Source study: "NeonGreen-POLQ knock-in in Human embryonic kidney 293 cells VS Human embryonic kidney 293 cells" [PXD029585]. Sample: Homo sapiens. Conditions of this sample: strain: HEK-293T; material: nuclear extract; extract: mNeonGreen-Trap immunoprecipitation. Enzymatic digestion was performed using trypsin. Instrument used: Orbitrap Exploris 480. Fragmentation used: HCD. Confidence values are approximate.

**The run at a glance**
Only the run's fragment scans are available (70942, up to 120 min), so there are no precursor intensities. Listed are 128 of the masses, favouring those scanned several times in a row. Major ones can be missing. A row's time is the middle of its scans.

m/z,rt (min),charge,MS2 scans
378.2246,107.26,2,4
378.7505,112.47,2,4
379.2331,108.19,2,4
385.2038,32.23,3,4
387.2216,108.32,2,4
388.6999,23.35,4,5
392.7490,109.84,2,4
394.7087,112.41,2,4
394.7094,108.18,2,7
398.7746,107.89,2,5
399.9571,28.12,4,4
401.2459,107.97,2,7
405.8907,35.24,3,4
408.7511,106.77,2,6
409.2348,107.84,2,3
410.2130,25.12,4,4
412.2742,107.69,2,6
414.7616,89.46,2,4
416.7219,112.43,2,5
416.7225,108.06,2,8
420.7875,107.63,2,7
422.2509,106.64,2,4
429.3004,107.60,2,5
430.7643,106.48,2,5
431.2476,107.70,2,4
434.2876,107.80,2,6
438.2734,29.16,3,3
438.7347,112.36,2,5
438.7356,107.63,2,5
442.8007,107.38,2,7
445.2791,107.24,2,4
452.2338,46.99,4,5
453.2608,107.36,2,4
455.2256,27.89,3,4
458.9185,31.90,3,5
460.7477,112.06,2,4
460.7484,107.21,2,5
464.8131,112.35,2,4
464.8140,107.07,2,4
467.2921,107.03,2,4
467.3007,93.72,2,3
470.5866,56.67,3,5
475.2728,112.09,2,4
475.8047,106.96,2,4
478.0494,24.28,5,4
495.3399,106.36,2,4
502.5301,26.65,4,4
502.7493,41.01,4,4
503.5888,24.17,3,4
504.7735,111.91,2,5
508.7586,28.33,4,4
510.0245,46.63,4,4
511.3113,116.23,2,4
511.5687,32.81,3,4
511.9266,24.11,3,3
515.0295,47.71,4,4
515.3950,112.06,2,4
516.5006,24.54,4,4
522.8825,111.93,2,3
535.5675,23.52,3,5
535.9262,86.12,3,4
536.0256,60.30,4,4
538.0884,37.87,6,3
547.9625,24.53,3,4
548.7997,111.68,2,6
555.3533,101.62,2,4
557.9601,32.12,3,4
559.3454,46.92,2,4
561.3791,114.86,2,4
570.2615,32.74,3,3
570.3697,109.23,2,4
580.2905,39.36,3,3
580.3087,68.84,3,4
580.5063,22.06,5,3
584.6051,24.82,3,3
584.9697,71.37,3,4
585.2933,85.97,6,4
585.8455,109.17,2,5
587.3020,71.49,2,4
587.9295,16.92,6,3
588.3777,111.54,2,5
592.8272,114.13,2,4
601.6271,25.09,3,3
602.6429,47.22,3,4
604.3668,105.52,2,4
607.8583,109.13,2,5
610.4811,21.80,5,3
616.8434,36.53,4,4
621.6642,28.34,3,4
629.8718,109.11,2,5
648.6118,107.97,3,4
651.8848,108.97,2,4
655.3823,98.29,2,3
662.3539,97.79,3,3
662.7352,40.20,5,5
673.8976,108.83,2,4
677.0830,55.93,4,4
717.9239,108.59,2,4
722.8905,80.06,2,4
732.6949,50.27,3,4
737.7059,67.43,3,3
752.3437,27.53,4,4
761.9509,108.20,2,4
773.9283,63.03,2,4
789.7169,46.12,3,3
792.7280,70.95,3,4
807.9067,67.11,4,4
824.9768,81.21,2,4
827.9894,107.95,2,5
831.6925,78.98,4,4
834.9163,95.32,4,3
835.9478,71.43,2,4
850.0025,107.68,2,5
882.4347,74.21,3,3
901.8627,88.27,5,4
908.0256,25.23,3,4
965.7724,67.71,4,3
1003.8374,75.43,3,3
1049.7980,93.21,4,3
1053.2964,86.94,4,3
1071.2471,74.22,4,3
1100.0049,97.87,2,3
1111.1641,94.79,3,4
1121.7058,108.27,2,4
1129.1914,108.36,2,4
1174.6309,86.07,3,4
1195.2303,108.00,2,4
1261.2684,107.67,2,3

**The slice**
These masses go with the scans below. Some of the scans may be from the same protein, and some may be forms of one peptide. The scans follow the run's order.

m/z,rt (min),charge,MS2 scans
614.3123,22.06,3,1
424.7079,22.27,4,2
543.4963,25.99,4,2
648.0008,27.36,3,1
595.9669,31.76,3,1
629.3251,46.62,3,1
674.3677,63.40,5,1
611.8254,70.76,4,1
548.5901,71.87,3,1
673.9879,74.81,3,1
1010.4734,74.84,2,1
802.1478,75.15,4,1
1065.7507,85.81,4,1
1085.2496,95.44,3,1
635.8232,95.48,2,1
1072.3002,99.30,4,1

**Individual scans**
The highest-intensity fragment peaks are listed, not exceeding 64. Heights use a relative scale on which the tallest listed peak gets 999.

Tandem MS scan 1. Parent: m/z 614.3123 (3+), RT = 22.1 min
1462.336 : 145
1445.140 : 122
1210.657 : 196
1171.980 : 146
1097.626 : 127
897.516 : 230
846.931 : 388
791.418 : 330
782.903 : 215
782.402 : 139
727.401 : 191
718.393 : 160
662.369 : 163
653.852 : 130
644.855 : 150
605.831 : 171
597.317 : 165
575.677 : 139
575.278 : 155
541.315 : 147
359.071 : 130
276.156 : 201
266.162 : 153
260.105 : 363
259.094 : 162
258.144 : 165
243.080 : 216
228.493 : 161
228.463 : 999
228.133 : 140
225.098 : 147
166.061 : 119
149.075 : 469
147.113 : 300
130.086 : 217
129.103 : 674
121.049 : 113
Suggested sequence: MQEELNAQVEKHKEK
Certainty: confident
From: Selenoprotein S (SELENOS, Q9BQE4)
Labelled peaks: 129.103 y1-H2O, 130.086 y1-NH3, 147.113 y1, 228.133 int LN, 243.080 b2-NH3, 258.144 y2-H2O, 259.094 int EE, 260.105 b2, 266.162 int KH, 276.156 y2, 541.315 y4, 597.317 y10-NH3^2, 605.831 y10^2, 662.369 y11^2, 782.903 y13-NH3^2, 791.418 y13^2, 846.931 y14-NH3^2, 897.516 y7, 1210.657 y10

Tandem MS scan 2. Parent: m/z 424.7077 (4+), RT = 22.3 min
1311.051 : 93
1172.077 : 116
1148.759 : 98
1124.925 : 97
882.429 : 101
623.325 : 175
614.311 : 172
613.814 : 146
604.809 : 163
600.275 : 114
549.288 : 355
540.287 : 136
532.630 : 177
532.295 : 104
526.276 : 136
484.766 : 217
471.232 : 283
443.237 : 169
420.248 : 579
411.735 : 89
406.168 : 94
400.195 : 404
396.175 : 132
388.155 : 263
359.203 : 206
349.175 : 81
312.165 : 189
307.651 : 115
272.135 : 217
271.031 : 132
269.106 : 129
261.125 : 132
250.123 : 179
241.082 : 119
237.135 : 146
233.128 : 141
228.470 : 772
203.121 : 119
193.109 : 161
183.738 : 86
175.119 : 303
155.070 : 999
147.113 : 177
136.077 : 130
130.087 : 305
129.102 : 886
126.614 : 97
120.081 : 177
Suggested sequence: HMHVHTSDKPYLCK
Certainty: tentative
Could also be: HMHVHTSDKPYICK, doubtful
Leucine and isoleucine cannot be told apart here.
From: Zinc finger protein ZIC 2 (ZIC2, O95409) (or a close relative)
Labelled peaks for the leading candidate: 129.102 y1-H2O, 130.087 y1-NH3, 136.077 imm Y, 147.113 y1, 250.123 y2, 269.106 b2, 312.165 y5^2, 388.155 b3-H2O, 406.168 b3, 526.276 y4, 623.325 y5

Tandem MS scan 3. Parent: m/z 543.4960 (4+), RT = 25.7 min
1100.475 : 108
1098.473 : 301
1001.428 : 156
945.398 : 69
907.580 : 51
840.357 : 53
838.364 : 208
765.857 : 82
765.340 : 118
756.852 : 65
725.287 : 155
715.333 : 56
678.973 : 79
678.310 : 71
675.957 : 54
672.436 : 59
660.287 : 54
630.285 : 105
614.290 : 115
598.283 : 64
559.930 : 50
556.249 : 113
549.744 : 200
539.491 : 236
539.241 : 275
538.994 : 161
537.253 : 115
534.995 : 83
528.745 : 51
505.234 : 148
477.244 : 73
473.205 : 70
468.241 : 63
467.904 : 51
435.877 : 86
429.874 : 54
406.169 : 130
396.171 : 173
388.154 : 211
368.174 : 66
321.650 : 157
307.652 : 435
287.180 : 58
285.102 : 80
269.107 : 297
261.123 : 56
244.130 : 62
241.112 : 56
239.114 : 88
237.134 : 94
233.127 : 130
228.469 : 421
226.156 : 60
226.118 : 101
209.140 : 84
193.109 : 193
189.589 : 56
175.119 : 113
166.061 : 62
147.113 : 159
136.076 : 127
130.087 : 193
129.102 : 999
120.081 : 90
Suggested sequence: HMHVHTSDKPYLCKM[Oxidation]CD[Dehydrated]K
Certainty: fairly confident
From: Zinc finger protein ZIC 2 (ZIC2, O95409) (or a close relative)
Labelled peaks: 129.102 y1-H2O, 130.087 y1-NH3, 136.076 imm Y, 147.113 y1, 209.140 int HV-CO, 226.118 y2-H2O, 226.156 int KP, 233.127 int PY-CO, 237.134 int HV, 239.114 int HT, 241.112 a2, 244.130 y2, 261.123 int PY, 269.107 b2, 321.650 b5^2, 368.174 int MHV, 388.154 b3-H2O, 406.169 b3, 473.205 b8^2, 505.234 b4, 528.745 b9-NH3^2, 537.253 b9^2, 538.994 p-H2O^4, 539.241 p-NH3^4, 539.491 p-NH3^4 13C, 549.744 y9^2, 556.249 y14^3, 559.930 b14^3, 715.333 b12-NH3^2, 725.287 y6, 765.340 y13^2, 838.364 y7, 945.398 b8, 1001.428 y8, 1098.473 y9

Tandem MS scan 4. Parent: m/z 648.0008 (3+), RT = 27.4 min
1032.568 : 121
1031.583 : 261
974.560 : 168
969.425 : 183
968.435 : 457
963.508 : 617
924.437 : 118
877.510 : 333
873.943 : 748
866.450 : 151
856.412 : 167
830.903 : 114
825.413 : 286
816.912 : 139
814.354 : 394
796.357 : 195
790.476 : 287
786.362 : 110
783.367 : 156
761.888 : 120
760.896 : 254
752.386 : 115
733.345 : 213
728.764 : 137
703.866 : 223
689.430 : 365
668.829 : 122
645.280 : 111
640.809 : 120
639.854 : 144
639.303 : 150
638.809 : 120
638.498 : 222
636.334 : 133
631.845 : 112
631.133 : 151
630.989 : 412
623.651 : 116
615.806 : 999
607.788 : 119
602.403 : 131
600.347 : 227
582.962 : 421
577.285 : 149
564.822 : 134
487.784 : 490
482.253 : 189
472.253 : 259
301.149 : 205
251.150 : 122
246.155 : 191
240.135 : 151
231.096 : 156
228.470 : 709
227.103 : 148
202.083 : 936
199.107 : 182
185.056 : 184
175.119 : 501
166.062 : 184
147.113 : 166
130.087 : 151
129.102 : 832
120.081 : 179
Suggested sequence: KPQEEDSPGPSTSSVLKR
Certainty: fairly confident
From: Selenoprotein S (SELENOS, Q9BQE4)
Labelled peaks: 175.119 y1, 487.784 y9^2, 564.822 y11^2, 602.403 y5, 689.430 y6, 786.362 a7, 790.476 y7, 814.354 b7, 877.510 y8, 968.435 b9, 974.560 y9, 1031.583 y10

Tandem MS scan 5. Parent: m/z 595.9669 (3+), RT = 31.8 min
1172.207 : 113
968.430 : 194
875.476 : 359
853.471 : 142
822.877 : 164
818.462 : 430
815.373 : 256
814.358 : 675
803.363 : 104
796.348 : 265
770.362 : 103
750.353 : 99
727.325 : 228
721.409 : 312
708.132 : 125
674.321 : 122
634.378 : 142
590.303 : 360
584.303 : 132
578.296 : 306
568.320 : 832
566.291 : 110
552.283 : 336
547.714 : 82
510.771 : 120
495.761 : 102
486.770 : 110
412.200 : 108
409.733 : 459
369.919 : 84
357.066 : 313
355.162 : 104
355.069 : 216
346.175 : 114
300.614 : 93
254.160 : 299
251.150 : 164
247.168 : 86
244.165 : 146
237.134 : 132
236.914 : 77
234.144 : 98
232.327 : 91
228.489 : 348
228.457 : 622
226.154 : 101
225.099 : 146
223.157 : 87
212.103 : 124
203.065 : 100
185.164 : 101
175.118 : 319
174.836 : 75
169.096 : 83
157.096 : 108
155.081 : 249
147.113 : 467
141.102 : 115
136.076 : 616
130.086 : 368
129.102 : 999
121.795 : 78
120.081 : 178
Relative to scan 4, this peptide measures about 156.10 Da lighter. Recurring here: scan 4's b7 and b9. Shifted by that mass, divided by the ion's charge: that scan's y7 to 634.378 (y6 here), y8 to 721.409 (y7 here), y9 to 818.462 (y8 here), y9^2 to 409.733 (y8^2 here), y10 to 875.476 (y9 here).
Suggested sequence: KPQEEDSPGPSTSSVLK
Certainty: confident
From: Selenoprotein S (SELENOS, Q9BQE4)
Labelled peaks: 129.102 y1-H2O, 130.086 y1-NH3, 147.113 y1, 169.096 b3-NH3^2, 226.154 b2, 355.162 b6-H2O^2, 409.733 y8^2, 486.770 y10^2, 634.378 y6, 721.409 y7, 727.325 b6, 796.348 b7-H2O, 814.358 b7, 818.462 y8, 875.476 y9, 968.430 b9

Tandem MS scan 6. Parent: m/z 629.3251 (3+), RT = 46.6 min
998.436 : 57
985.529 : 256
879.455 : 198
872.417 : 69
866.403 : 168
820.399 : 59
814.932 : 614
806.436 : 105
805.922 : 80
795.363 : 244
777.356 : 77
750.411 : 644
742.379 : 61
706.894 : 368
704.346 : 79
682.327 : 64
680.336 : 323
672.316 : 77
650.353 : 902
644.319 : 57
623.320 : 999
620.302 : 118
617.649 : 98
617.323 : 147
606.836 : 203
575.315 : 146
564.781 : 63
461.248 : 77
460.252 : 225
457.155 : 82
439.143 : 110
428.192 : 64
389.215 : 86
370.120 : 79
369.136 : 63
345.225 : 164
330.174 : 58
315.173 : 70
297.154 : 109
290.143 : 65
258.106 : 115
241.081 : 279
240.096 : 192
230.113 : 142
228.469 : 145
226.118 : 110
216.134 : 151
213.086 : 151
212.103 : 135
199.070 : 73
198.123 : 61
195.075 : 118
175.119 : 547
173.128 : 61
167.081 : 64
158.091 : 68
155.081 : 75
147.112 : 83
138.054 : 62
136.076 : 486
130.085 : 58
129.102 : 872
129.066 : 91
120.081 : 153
Suggested sequence: QEESLSARPALETEGLR
Certainty: confident
From: Selenoprotein S (SELENOS, Q9BQE4)
Labelled peaks: 158.091 y1-NH3, 175.119 y1, 230.113 a2, 240.096 b2-H2O, 241.081 b2-NH3, 258.106 b2, 345.225 y3, 369.136 b3-H2O, 370.120 b3-NH3, 457.155 b4-NH3, 575.315 y5, 606.836 y11^2, 623.320 p-H2O^3, 650.353 y12^2, 704.346 y6, 706.894 y13^2, 750.411 y14^2, 805.922 y15-H2O^2, 814.932 y15^2, 879.455 y16^2, 985.529 y9
Probably co-isolated: SKPGAAMVEM[Oxidation]ADGYAVDR [z=3] - 216.134 b2, 290.143 y2, 389.215 y3, 460.252 y4, 680.336 y6, 795.363 y7, 866.403 y8

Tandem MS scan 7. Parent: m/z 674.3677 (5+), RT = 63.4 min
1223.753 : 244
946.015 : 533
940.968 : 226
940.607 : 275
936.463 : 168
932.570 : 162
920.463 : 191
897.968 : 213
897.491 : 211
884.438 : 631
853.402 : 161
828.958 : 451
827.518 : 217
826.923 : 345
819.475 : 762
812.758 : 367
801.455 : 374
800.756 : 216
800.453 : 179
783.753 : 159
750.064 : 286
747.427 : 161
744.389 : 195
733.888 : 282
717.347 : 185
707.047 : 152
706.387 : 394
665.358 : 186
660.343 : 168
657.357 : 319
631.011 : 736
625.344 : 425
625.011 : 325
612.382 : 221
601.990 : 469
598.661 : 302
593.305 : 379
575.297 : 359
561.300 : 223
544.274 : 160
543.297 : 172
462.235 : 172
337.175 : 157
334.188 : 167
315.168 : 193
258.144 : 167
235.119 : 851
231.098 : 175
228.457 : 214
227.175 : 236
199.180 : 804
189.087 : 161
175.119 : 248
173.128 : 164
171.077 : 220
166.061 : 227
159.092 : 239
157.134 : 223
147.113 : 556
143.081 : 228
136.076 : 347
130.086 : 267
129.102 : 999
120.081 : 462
Suggested sequence: LIPHVTSAISTELDPHGMSASPSVISRPIVQK
Certainty: fairly confident
From: Uncharacterized protein KIAA1958 (KIAA1958, Q8N8K9)
Labelled peaks: 129.102 y1-H2O, 130.086 y1-NH3, 147.113 y1, 171.077 int TS-H2O, 189.087 int TS, 199.180 a2, 227.175 b2, 231.098 int TE, 235.119 int PH, 258.144 y2-NH3, 334.188 int PHV, 593.305 int PHVTSA, 598.661 y17^3, 612.382 y11^2, 625.344 b12^2, 631.011 y18^3, 707.047 y20^3, 750.064 y21^3, 783.753 y22^3, 800.453 y15^2, 801.455 b8-H2O, 812.758 y23^3, 819.475 b8, 827.518 y7, 828.958 y16^2, 897.491 y17^2, 932.570 b9, 940.607 y8, 946.015 y18^2, 1223.753 y11

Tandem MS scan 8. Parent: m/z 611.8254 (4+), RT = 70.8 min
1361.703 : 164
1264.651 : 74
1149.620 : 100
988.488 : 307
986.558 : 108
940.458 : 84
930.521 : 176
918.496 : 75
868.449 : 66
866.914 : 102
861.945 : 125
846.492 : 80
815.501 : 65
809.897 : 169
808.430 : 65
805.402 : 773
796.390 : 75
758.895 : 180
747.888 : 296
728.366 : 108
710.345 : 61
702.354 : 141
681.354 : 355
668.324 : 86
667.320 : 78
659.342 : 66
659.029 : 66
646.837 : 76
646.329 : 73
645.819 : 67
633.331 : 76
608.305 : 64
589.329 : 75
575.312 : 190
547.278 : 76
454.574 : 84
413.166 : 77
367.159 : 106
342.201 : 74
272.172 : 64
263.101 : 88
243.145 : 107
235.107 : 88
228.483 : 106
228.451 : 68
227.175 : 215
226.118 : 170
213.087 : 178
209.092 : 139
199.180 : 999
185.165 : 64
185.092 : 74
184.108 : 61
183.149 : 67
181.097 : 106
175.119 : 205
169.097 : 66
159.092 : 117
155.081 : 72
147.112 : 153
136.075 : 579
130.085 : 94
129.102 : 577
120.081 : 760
Suggested sequence: LINKPGPDTFPDYGDVLRAVEK
Certainty: fairly confident
From: Death domain-associated protein 6 (DAXX, Q9UER7)
Labelled peaks: 120.081 imm F, 129.102 y1-H2O, 130.085 y1-NH3, 136.075 imm Y, 147.112 y1, 155.081 int PG, 185.092 int PD-CO, 199.180 a2, 213.087 int PD, 227.175 b2, 243.145 int NK, 272.172 y7^3, 367.159 int PGPD, 454.574 y12^3, 575.312 y10^2, 681.354 y12^2, 805.402 y14^2, 918.496 b9-H2O, 986.558 y9, 988.488 y18^2, 1149.620 y10, 1264.651 y11, 1361.703 y12

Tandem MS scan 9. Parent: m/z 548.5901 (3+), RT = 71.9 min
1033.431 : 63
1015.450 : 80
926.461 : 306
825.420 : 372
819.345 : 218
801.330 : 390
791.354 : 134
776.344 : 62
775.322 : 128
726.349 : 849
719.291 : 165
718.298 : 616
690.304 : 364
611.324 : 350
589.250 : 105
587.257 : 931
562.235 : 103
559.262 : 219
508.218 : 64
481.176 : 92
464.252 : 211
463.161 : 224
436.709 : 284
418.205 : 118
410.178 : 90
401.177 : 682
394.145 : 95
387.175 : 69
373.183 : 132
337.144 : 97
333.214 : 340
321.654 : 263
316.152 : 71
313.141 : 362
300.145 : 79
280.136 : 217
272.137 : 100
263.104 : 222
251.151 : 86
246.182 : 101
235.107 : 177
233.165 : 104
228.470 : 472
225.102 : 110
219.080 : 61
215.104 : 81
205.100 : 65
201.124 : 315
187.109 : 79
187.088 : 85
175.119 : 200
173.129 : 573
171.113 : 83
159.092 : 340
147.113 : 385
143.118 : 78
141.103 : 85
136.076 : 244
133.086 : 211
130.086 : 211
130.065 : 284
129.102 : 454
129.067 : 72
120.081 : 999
Suggested sequence: RDEWMTVDFMSVK
Certainty: confident
From: CWF19-like protein 2 (CWF19L2, Q2TBE0)
Labelled peaks: 120.081 imm F, 129.102 y1-H2O, 130.086 y1-NH3, 147.113 y1, 159.092 imm W, 173.129 int TV-CO, 187.109 int SV, 201.124 int TV, 215.104 int VD, 219.080 int MS, 235.107 int DF-CO, 246.182 y2, 263.104 int DF, 272.137 b2, 316.152 int TVD, 333.214 y3, 373.183 a3, 394.145 int DFM, 401.177 b3, 410.178 b6^2, 464.252 y4, 481.176 int DFMS, 508.218 b8-H2O^2, 559.262 a4, 587.257 b4, 611.324 y5, 690.304 a5, 718.298 b5, 726.349 y6, 791.354 a6, 801.330 b6-H2O, 819.345 b6, 825.420 y7, 926.461 y8, 1033.431 b8

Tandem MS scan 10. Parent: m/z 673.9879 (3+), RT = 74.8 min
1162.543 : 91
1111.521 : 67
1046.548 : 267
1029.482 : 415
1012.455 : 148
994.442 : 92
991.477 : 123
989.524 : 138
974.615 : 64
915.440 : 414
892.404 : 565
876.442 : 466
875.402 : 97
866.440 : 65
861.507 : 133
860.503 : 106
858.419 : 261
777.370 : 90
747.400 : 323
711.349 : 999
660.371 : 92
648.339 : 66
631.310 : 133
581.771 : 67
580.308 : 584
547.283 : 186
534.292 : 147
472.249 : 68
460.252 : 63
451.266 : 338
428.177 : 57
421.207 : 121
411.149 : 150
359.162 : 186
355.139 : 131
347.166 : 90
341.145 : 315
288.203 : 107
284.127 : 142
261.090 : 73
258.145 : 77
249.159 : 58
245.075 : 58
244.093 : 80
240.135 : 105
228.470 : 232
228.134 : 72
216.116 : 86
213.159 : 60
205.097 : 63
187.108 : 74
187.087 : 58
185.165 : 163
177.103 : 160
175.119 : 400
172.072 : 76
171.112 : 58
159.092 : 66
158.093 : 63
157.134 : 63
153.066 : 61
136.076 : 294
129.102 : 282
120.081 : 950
Suggested sequence: KEYLNEDVNGFMEYLR
Certainty: confident
From: Zinc finger CCHC domain-containing protein 9 (ZCCHC9, Q8N567)
Labelled peaks: 120.081 imm F, 136.076 imm Y, 158.093 y1-NH3, 172.072 int NG, 175.119 y1, 177.103 int GF-CO, 205.097 int GF, 228.134 int LN, 240.135 b2-H2O, 244.093 int NE, 245.075 int ED, 258.145 b2, 261.090 int ME, 288.203 y2, 421.207 b3, 451.266 y3, 534.292 b4, 580.308 y4, 581.771 b10^2, 631.310 b5-NH3, 648.339 b5, 711.349 y5, 777.370 b6, 858.419 y6, 892.404 b7, 915.440 y7, 991.477 b8, 1012.455 y8-NH3, 1029.482 y8, 1111.521 y9-NH3, 1162.543 b10

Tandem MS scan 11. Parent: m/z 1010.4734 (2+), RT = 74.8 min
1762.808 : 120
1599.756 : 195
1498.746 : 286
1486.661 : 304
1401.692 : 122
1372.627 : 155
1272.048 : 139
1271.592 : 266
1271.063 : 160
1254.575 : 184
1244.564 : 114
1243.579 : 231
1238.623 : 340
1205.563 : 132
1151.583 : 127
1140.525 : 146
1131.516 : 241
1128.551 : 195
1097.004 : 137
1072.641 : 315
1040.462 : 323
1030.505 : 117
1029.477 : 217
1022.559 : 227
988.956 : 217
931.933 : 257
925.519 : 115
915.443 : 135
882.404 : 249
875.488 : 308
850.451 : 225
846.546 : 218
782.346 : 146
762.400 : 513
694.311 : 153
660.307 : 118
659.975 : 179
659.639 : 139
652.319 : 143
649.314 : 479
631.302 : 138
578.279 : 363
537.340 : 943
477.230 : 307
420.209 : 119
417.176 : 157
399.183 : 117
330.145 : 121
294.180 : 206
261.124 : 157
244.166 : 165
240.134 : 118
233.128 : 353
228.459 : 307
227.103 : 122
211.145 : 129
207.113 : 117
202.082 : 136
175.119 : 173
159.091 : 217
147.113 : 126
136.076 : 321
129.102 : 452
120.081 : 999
The same neutral mass as scan 10, at another charge and at about the same time. Shared peaks include scan 10's y1, y7 and y8.
Suggested sequence: KEYLNEDVNGFMEYLR
Certainty: confident
From: Zinc finger CCHC domain-containing protein 9 (ZCCHC9, Q8N567)
Labelled peaks: 120.081 imm F, 136.076 imm Y, 175.119 y1, 240.134 b2-H2O, 631.302 b5-NH3, 915.443 y7, 1029.477 y8, 1128.551 y9, 1243.579 y10, 1372.627 y11, 1486.661 y12, 1599.756 y13, 1762.808 y14

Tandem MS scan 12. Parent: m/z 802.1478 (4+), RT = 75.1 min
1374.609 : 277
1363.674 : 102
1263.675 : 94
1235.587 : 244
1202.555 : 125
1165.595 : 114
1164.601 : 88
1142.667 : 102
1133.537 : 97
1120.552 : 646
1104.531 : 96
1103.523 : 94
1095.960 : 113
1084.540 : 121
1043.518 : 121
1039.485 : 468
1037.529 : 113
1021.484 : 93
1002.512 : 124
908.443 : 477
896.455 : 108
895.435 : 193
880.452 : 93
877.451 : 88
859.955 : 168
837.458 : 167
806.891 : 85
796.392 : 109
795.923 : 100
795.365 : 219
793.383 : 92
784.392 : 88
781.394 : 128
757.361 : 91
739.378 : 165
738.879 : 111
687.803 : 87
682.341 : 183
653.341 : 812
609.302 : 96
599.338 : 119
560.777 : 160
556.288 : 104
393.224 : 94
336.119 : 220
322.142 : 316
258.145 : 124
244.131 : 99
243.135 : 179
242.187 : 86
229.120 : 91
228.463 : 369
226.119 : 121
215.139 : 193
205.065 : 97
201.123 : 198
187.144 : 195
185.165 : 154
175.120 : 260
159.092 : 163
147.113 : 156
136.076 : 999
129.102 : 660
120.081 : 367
Suggested sequence: TLQEHADLMYGDIELLKDPQNQPYFAR
Certainty: confident
From: Uncharacterized protein KIAA1958 (KIAA1958, Q8N8K9)
Labelled peaks: 120.081 imm F, 136.076 imm Y, 175.120 y1, 187.144 a2, 201.123 int DL-CO, 215.139 b2, 226.119 int PQ, 229.120 int DL, 242.187 int LK, 243.135 int IE, 244.131 int KD, 336.119 int YGD, 393.224 y3, 556.288 y4, 560.777 y9^2, 609.302 b5, 653.341 y5, 682.341 y11^2, 687.803 b12^2, 738.879 y12^2, 739.378 y12^2 13C, 781.394 y6, 795.365 b7, 859.955 y14^2, 880.452 a8, 895.435 y7, 908.443 b8, 1002.512 y17^2, 1021.484 b9-H2O, 1039.485 b9, 1043.518 b18^2, 1103.523 y9-NH3, 1104.531 y9-NH3 13C, 1120.552 y9, 1202.555 b10, 1235.587 y10, 1363.674 y11, 1374.609 b12

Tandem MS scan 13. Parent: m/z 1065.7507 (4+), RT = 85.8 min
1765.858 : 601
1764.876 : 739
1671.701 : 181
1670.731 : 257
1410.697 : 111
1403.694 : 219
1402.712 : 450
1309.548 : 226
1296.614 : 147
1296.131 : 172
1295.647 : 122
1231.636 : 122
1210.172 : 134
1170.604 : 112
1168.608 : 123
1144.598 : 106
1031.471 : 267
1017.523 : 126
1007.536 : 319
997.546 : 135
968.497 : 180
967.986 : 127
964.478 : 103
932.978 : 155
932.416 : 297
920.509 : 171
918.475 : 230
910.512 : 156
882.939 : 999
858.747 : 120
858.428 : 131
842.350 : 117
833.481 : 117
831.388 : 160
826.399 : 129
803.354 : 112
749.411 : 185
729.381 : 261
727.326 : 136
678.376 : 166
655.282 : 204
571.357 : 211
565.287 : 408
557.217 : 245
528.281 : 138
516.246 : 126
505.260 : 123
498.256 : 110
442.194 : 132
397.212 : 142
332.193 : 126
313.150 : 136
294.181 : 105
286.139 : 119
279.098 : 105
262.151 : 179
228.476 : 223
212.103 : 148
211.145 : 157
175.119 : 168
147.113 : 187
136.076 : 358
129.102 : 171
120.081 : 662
Suggested sequence: TDSQKDQEVYDFVDPNTEDVAVPEQGNAHIGSFVSFFK
Certainty: fairly confident
From: Leucine-rich repeat and calponin homology domain-containing protein 2 (LRCH2, Q5VUJ6)
Labelled peaks: 120.081 imm F, 129.102 y1-H2O, 136.076 imm Y, 147.113 y1, 212.103 int PN, 279.098 int YD, 286.139 int DVA, 294.181 y2, 313.150 int PNT, 397.212 int AVPE, 442.194 int PNTE, 516.246 b9^2, 528.281 y4, 557.217 int PNTED, 655.282 b11^2, 803.354 b7, 882.939 y16^2, 918.475 y8, 932.416 b16-H2O^2, 967.986 y18^2, 1017.523 y19^2, 1031.471 b9, 1168.608 y10, 1295.647 y24^2, 1309.548 b11, 1410.697 y13, 1670.731 b14, 1764.876 y16

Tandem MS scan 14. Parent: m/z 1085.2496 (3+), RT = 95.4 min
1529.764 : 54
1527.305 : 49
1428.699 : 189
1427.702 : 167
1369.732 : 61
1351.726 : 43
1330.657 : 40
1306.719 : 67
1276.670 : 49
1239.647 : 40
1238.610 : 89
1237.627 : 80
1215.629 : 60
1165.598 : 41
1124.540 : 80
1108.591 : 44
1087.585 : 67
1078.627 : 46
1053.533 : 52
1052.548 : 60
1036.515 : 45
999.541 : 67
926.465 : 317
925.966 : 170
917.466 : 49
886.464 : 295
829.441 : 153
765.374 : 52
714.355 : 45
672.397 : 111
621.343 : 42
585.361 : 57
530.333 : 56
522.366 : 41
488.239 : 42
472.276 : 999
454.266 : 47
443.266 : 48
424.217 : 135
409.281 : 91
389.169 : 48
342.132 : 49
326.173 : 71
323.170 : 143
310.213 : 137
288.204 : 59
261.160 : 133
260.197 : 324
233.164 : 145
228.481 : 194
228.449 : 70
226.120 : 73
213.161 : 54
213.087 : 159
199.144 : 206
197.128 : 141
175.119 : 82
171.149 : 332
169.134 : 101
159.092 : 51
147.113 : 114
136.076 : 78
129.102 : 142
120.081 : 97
Suggested sequence: VVTSEALCGVPVLVLANKQDVETCLSIPDIK
Certainty: tentative
From: ADP-ribosylation factor-related protein 1 (ARFRP1, Q13795), if the peptide is right
Labelled peaks: 129.102 y1-H2O, 147.113 y1, 171.149 a2, 199.144 b2, 260.197 y2, 310.213 int PVL, 326.173 int IPD, 389.169 int TSEA, 409.281 int VPVL, 454.266 y4-H2O, 472.276 y4, 522.366 int PVLVL, 585.361 y5, 672.397 y6

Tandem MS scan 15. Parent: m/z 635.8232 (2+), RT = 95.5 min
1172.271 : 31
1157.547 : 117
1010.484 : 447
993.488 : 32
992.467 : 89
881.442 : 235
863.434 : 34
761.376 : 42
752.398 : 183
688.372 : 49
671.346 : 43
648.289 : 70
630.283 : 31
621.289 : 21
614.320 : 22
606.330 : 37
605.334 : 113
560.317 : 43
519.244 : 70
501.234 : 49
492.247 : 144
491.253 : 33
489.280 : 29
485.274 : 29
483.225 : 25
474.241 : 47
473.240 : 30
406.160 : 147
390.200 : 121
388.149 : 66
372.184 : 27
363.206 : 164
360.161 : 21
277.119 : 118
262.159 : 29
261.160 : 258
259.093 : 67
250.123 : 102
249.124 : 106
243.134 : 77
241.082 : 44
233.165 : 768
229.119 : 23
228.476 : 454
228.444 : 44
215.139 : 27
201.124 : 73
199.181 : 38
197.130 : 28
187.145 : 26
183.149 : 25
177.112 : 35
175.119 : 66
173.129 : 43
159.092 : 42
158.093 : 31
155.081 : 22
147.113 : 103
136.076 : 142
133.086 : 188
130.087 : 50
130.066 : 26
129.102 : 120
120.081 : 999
Suggested sequence: LFEEFLELCK
Certainty: confident
From: Death domain-associated protein 6 (DAXX, Q9UER7)
Labelled peaks: 120.081 imm F, 129.102 y1-H2O, 130.087 y1-NH3, 147.113 y1, 215.139 int LE-CO, 233.165 a2, 241.082 int EE-H2O, 243.134 int LE, 249.124 int FE-CO, 250.123 y2, 259.093 int EE, 261.160 b2, 277.119 int FE, 363.206 y3, 388.149 int FEE-H2O, 390.200 b3, 406.160 int FEE, 474.241 y4-H2O, 491.253 a4, 492.247 y4, 501.234 b4-H2O, 519.244 b4, 605.334 y5, 752.398 y6, 761.376 b6-H2O, 863.434 y7-H2O, 881.442 y7, 992.467 y8-H2O, 1010.484 y8, 1157.547 y9

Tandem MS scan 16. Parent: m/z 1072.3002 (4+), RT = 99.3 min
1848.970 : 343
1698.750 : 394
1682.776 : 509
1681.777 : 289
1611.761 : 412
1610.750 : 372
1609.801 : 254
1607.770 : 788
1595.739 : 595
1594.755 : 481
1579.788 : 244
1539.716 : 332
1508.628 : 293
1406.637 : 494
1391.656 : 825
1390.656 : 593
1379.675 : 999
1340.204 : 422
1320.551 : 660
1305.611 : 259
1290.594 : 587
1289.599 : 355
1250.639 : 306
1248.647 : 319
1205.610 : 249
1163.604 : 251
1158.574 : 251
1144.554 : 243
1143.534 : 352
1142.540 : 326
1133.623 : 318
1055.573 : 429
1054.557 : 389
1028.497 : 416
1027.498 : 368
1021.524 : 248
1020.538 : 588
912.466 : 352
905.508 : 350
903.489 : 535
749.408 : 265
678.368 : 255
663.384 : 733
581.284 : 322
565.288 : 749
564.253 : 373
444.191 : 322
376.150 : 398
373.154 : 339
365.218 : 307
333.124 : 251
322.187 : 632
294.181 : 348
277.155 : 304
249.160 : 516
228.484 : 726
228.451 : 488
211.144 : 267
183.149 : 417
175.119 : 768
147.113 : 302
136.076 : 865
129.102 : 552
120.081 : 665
Suggested sequence: LYEEVRIPYSEPMPLSFEEKPVYIQDLDEIGQLAFK
Certainty: fairly confident
From: Activating signal cointegrator 1 complex subunit 3 (ASCC3, Q8N3C0)
Labelled peaks: 120.081 imm F, 129.102 y1-H2O, 136.076 imm Y, 147.113 y1, 249.160 a2, 277.155 b2, 294.181 y2, 365.218 y3, 663.384 y6, 903.489 b7, 905.508 y8, 1020.538 y9, 1133.623 y10, 1163.604 b9, 1248.647 y11, 1250.639 b10, 1340.204 y23^2, 1379.675 b11, 1390.656 b23-NH3^2, 1579.788 a13, 1607.770 b13, 1848.970 y16

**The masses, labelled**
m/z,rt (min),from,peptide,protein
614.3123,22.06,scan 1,MQEELNAQVEKHKEK,SELENOS
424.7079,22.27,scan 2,HMHVHTSDKPYLCK (I or L uncertain),ZIC2 (or a close relative)
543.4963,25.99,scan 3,HMHVHTSDKPYLCKM[Oxidation]CD[Dehydrated]K,ZIC2 (or a close relative)
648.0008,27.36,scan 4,KPQEEDSPGPSTSSVLKR,SELENOS
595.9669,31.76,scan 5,KPQEEDSPGPSTSSVLK,SELENOS
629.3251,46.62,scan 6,QEESLSARPALETEGLR,SELENOS
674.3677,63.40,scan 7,LIPHVTSAISTELDPHGMSASPSVISRPIVQK,KIAA1958
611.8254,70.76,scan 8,LINKPGPDTFPDYGDVLRAVEK,DAXX
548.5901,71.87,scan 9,RDEWMTVDFMSVK,CWF19L2
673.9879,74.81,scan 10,KEYLNEDVNGFMEYLR,ZCCHC9
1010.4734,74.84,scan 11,KEYLNEDVNGFMEYLR,ZCCHC9
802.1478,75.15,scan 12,TLQEHADLMYGDIELLKDPQNQPYFAR,KIAA1958
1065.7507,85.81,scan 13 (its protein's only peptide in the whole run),TDSQKDQEVYDFVDPNTEDVAVPEQGNAHIGSFVSFFK,LRCH2 (rests on one peptide)
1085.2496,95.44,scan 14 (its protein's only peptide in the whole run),VVTSEALCGVPVLVLANKQDVETCLSIPDIK (uncertain),"ARFRP1, if the peptide is right (rests on one peptide)"
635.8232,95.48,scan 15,LFEEFLELCK,DAXX
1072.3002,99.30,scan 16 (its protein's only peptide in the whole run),LYEEVRIPYSEPMPLSFEEKPVYIQDLDEIGQLAFK,ASCC3 (rests on one peptide)

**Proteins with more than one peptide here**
- Scans 1, 4, 5 and 6: 4 peptides of Selenoprotein S (SELENOS, Q9BQE4). These scans cover residues 4-20, 89-103 and 134-151 of its 189 residues.
- Scans 2 and 3: 2 peptides of Zinc finger protein ZIC 2 (ZIC2, O95409). These scans cover residues 383-400 of its 532 residues. Each could also come from a close relative.
- Scans 7 and 12: 2 peptides of Uncharacterized protein KIAA1958 (KIAA1958, Q8N8K9). These scans cover residues 252-283 and 571-597 of its 716 residues.
- Scans 8 and 15: 2 peptides of Death domain-associated protein 6 (DAXX, Q9UER7). These scans cover residues 66-75 and 274-295 of its 740 residues.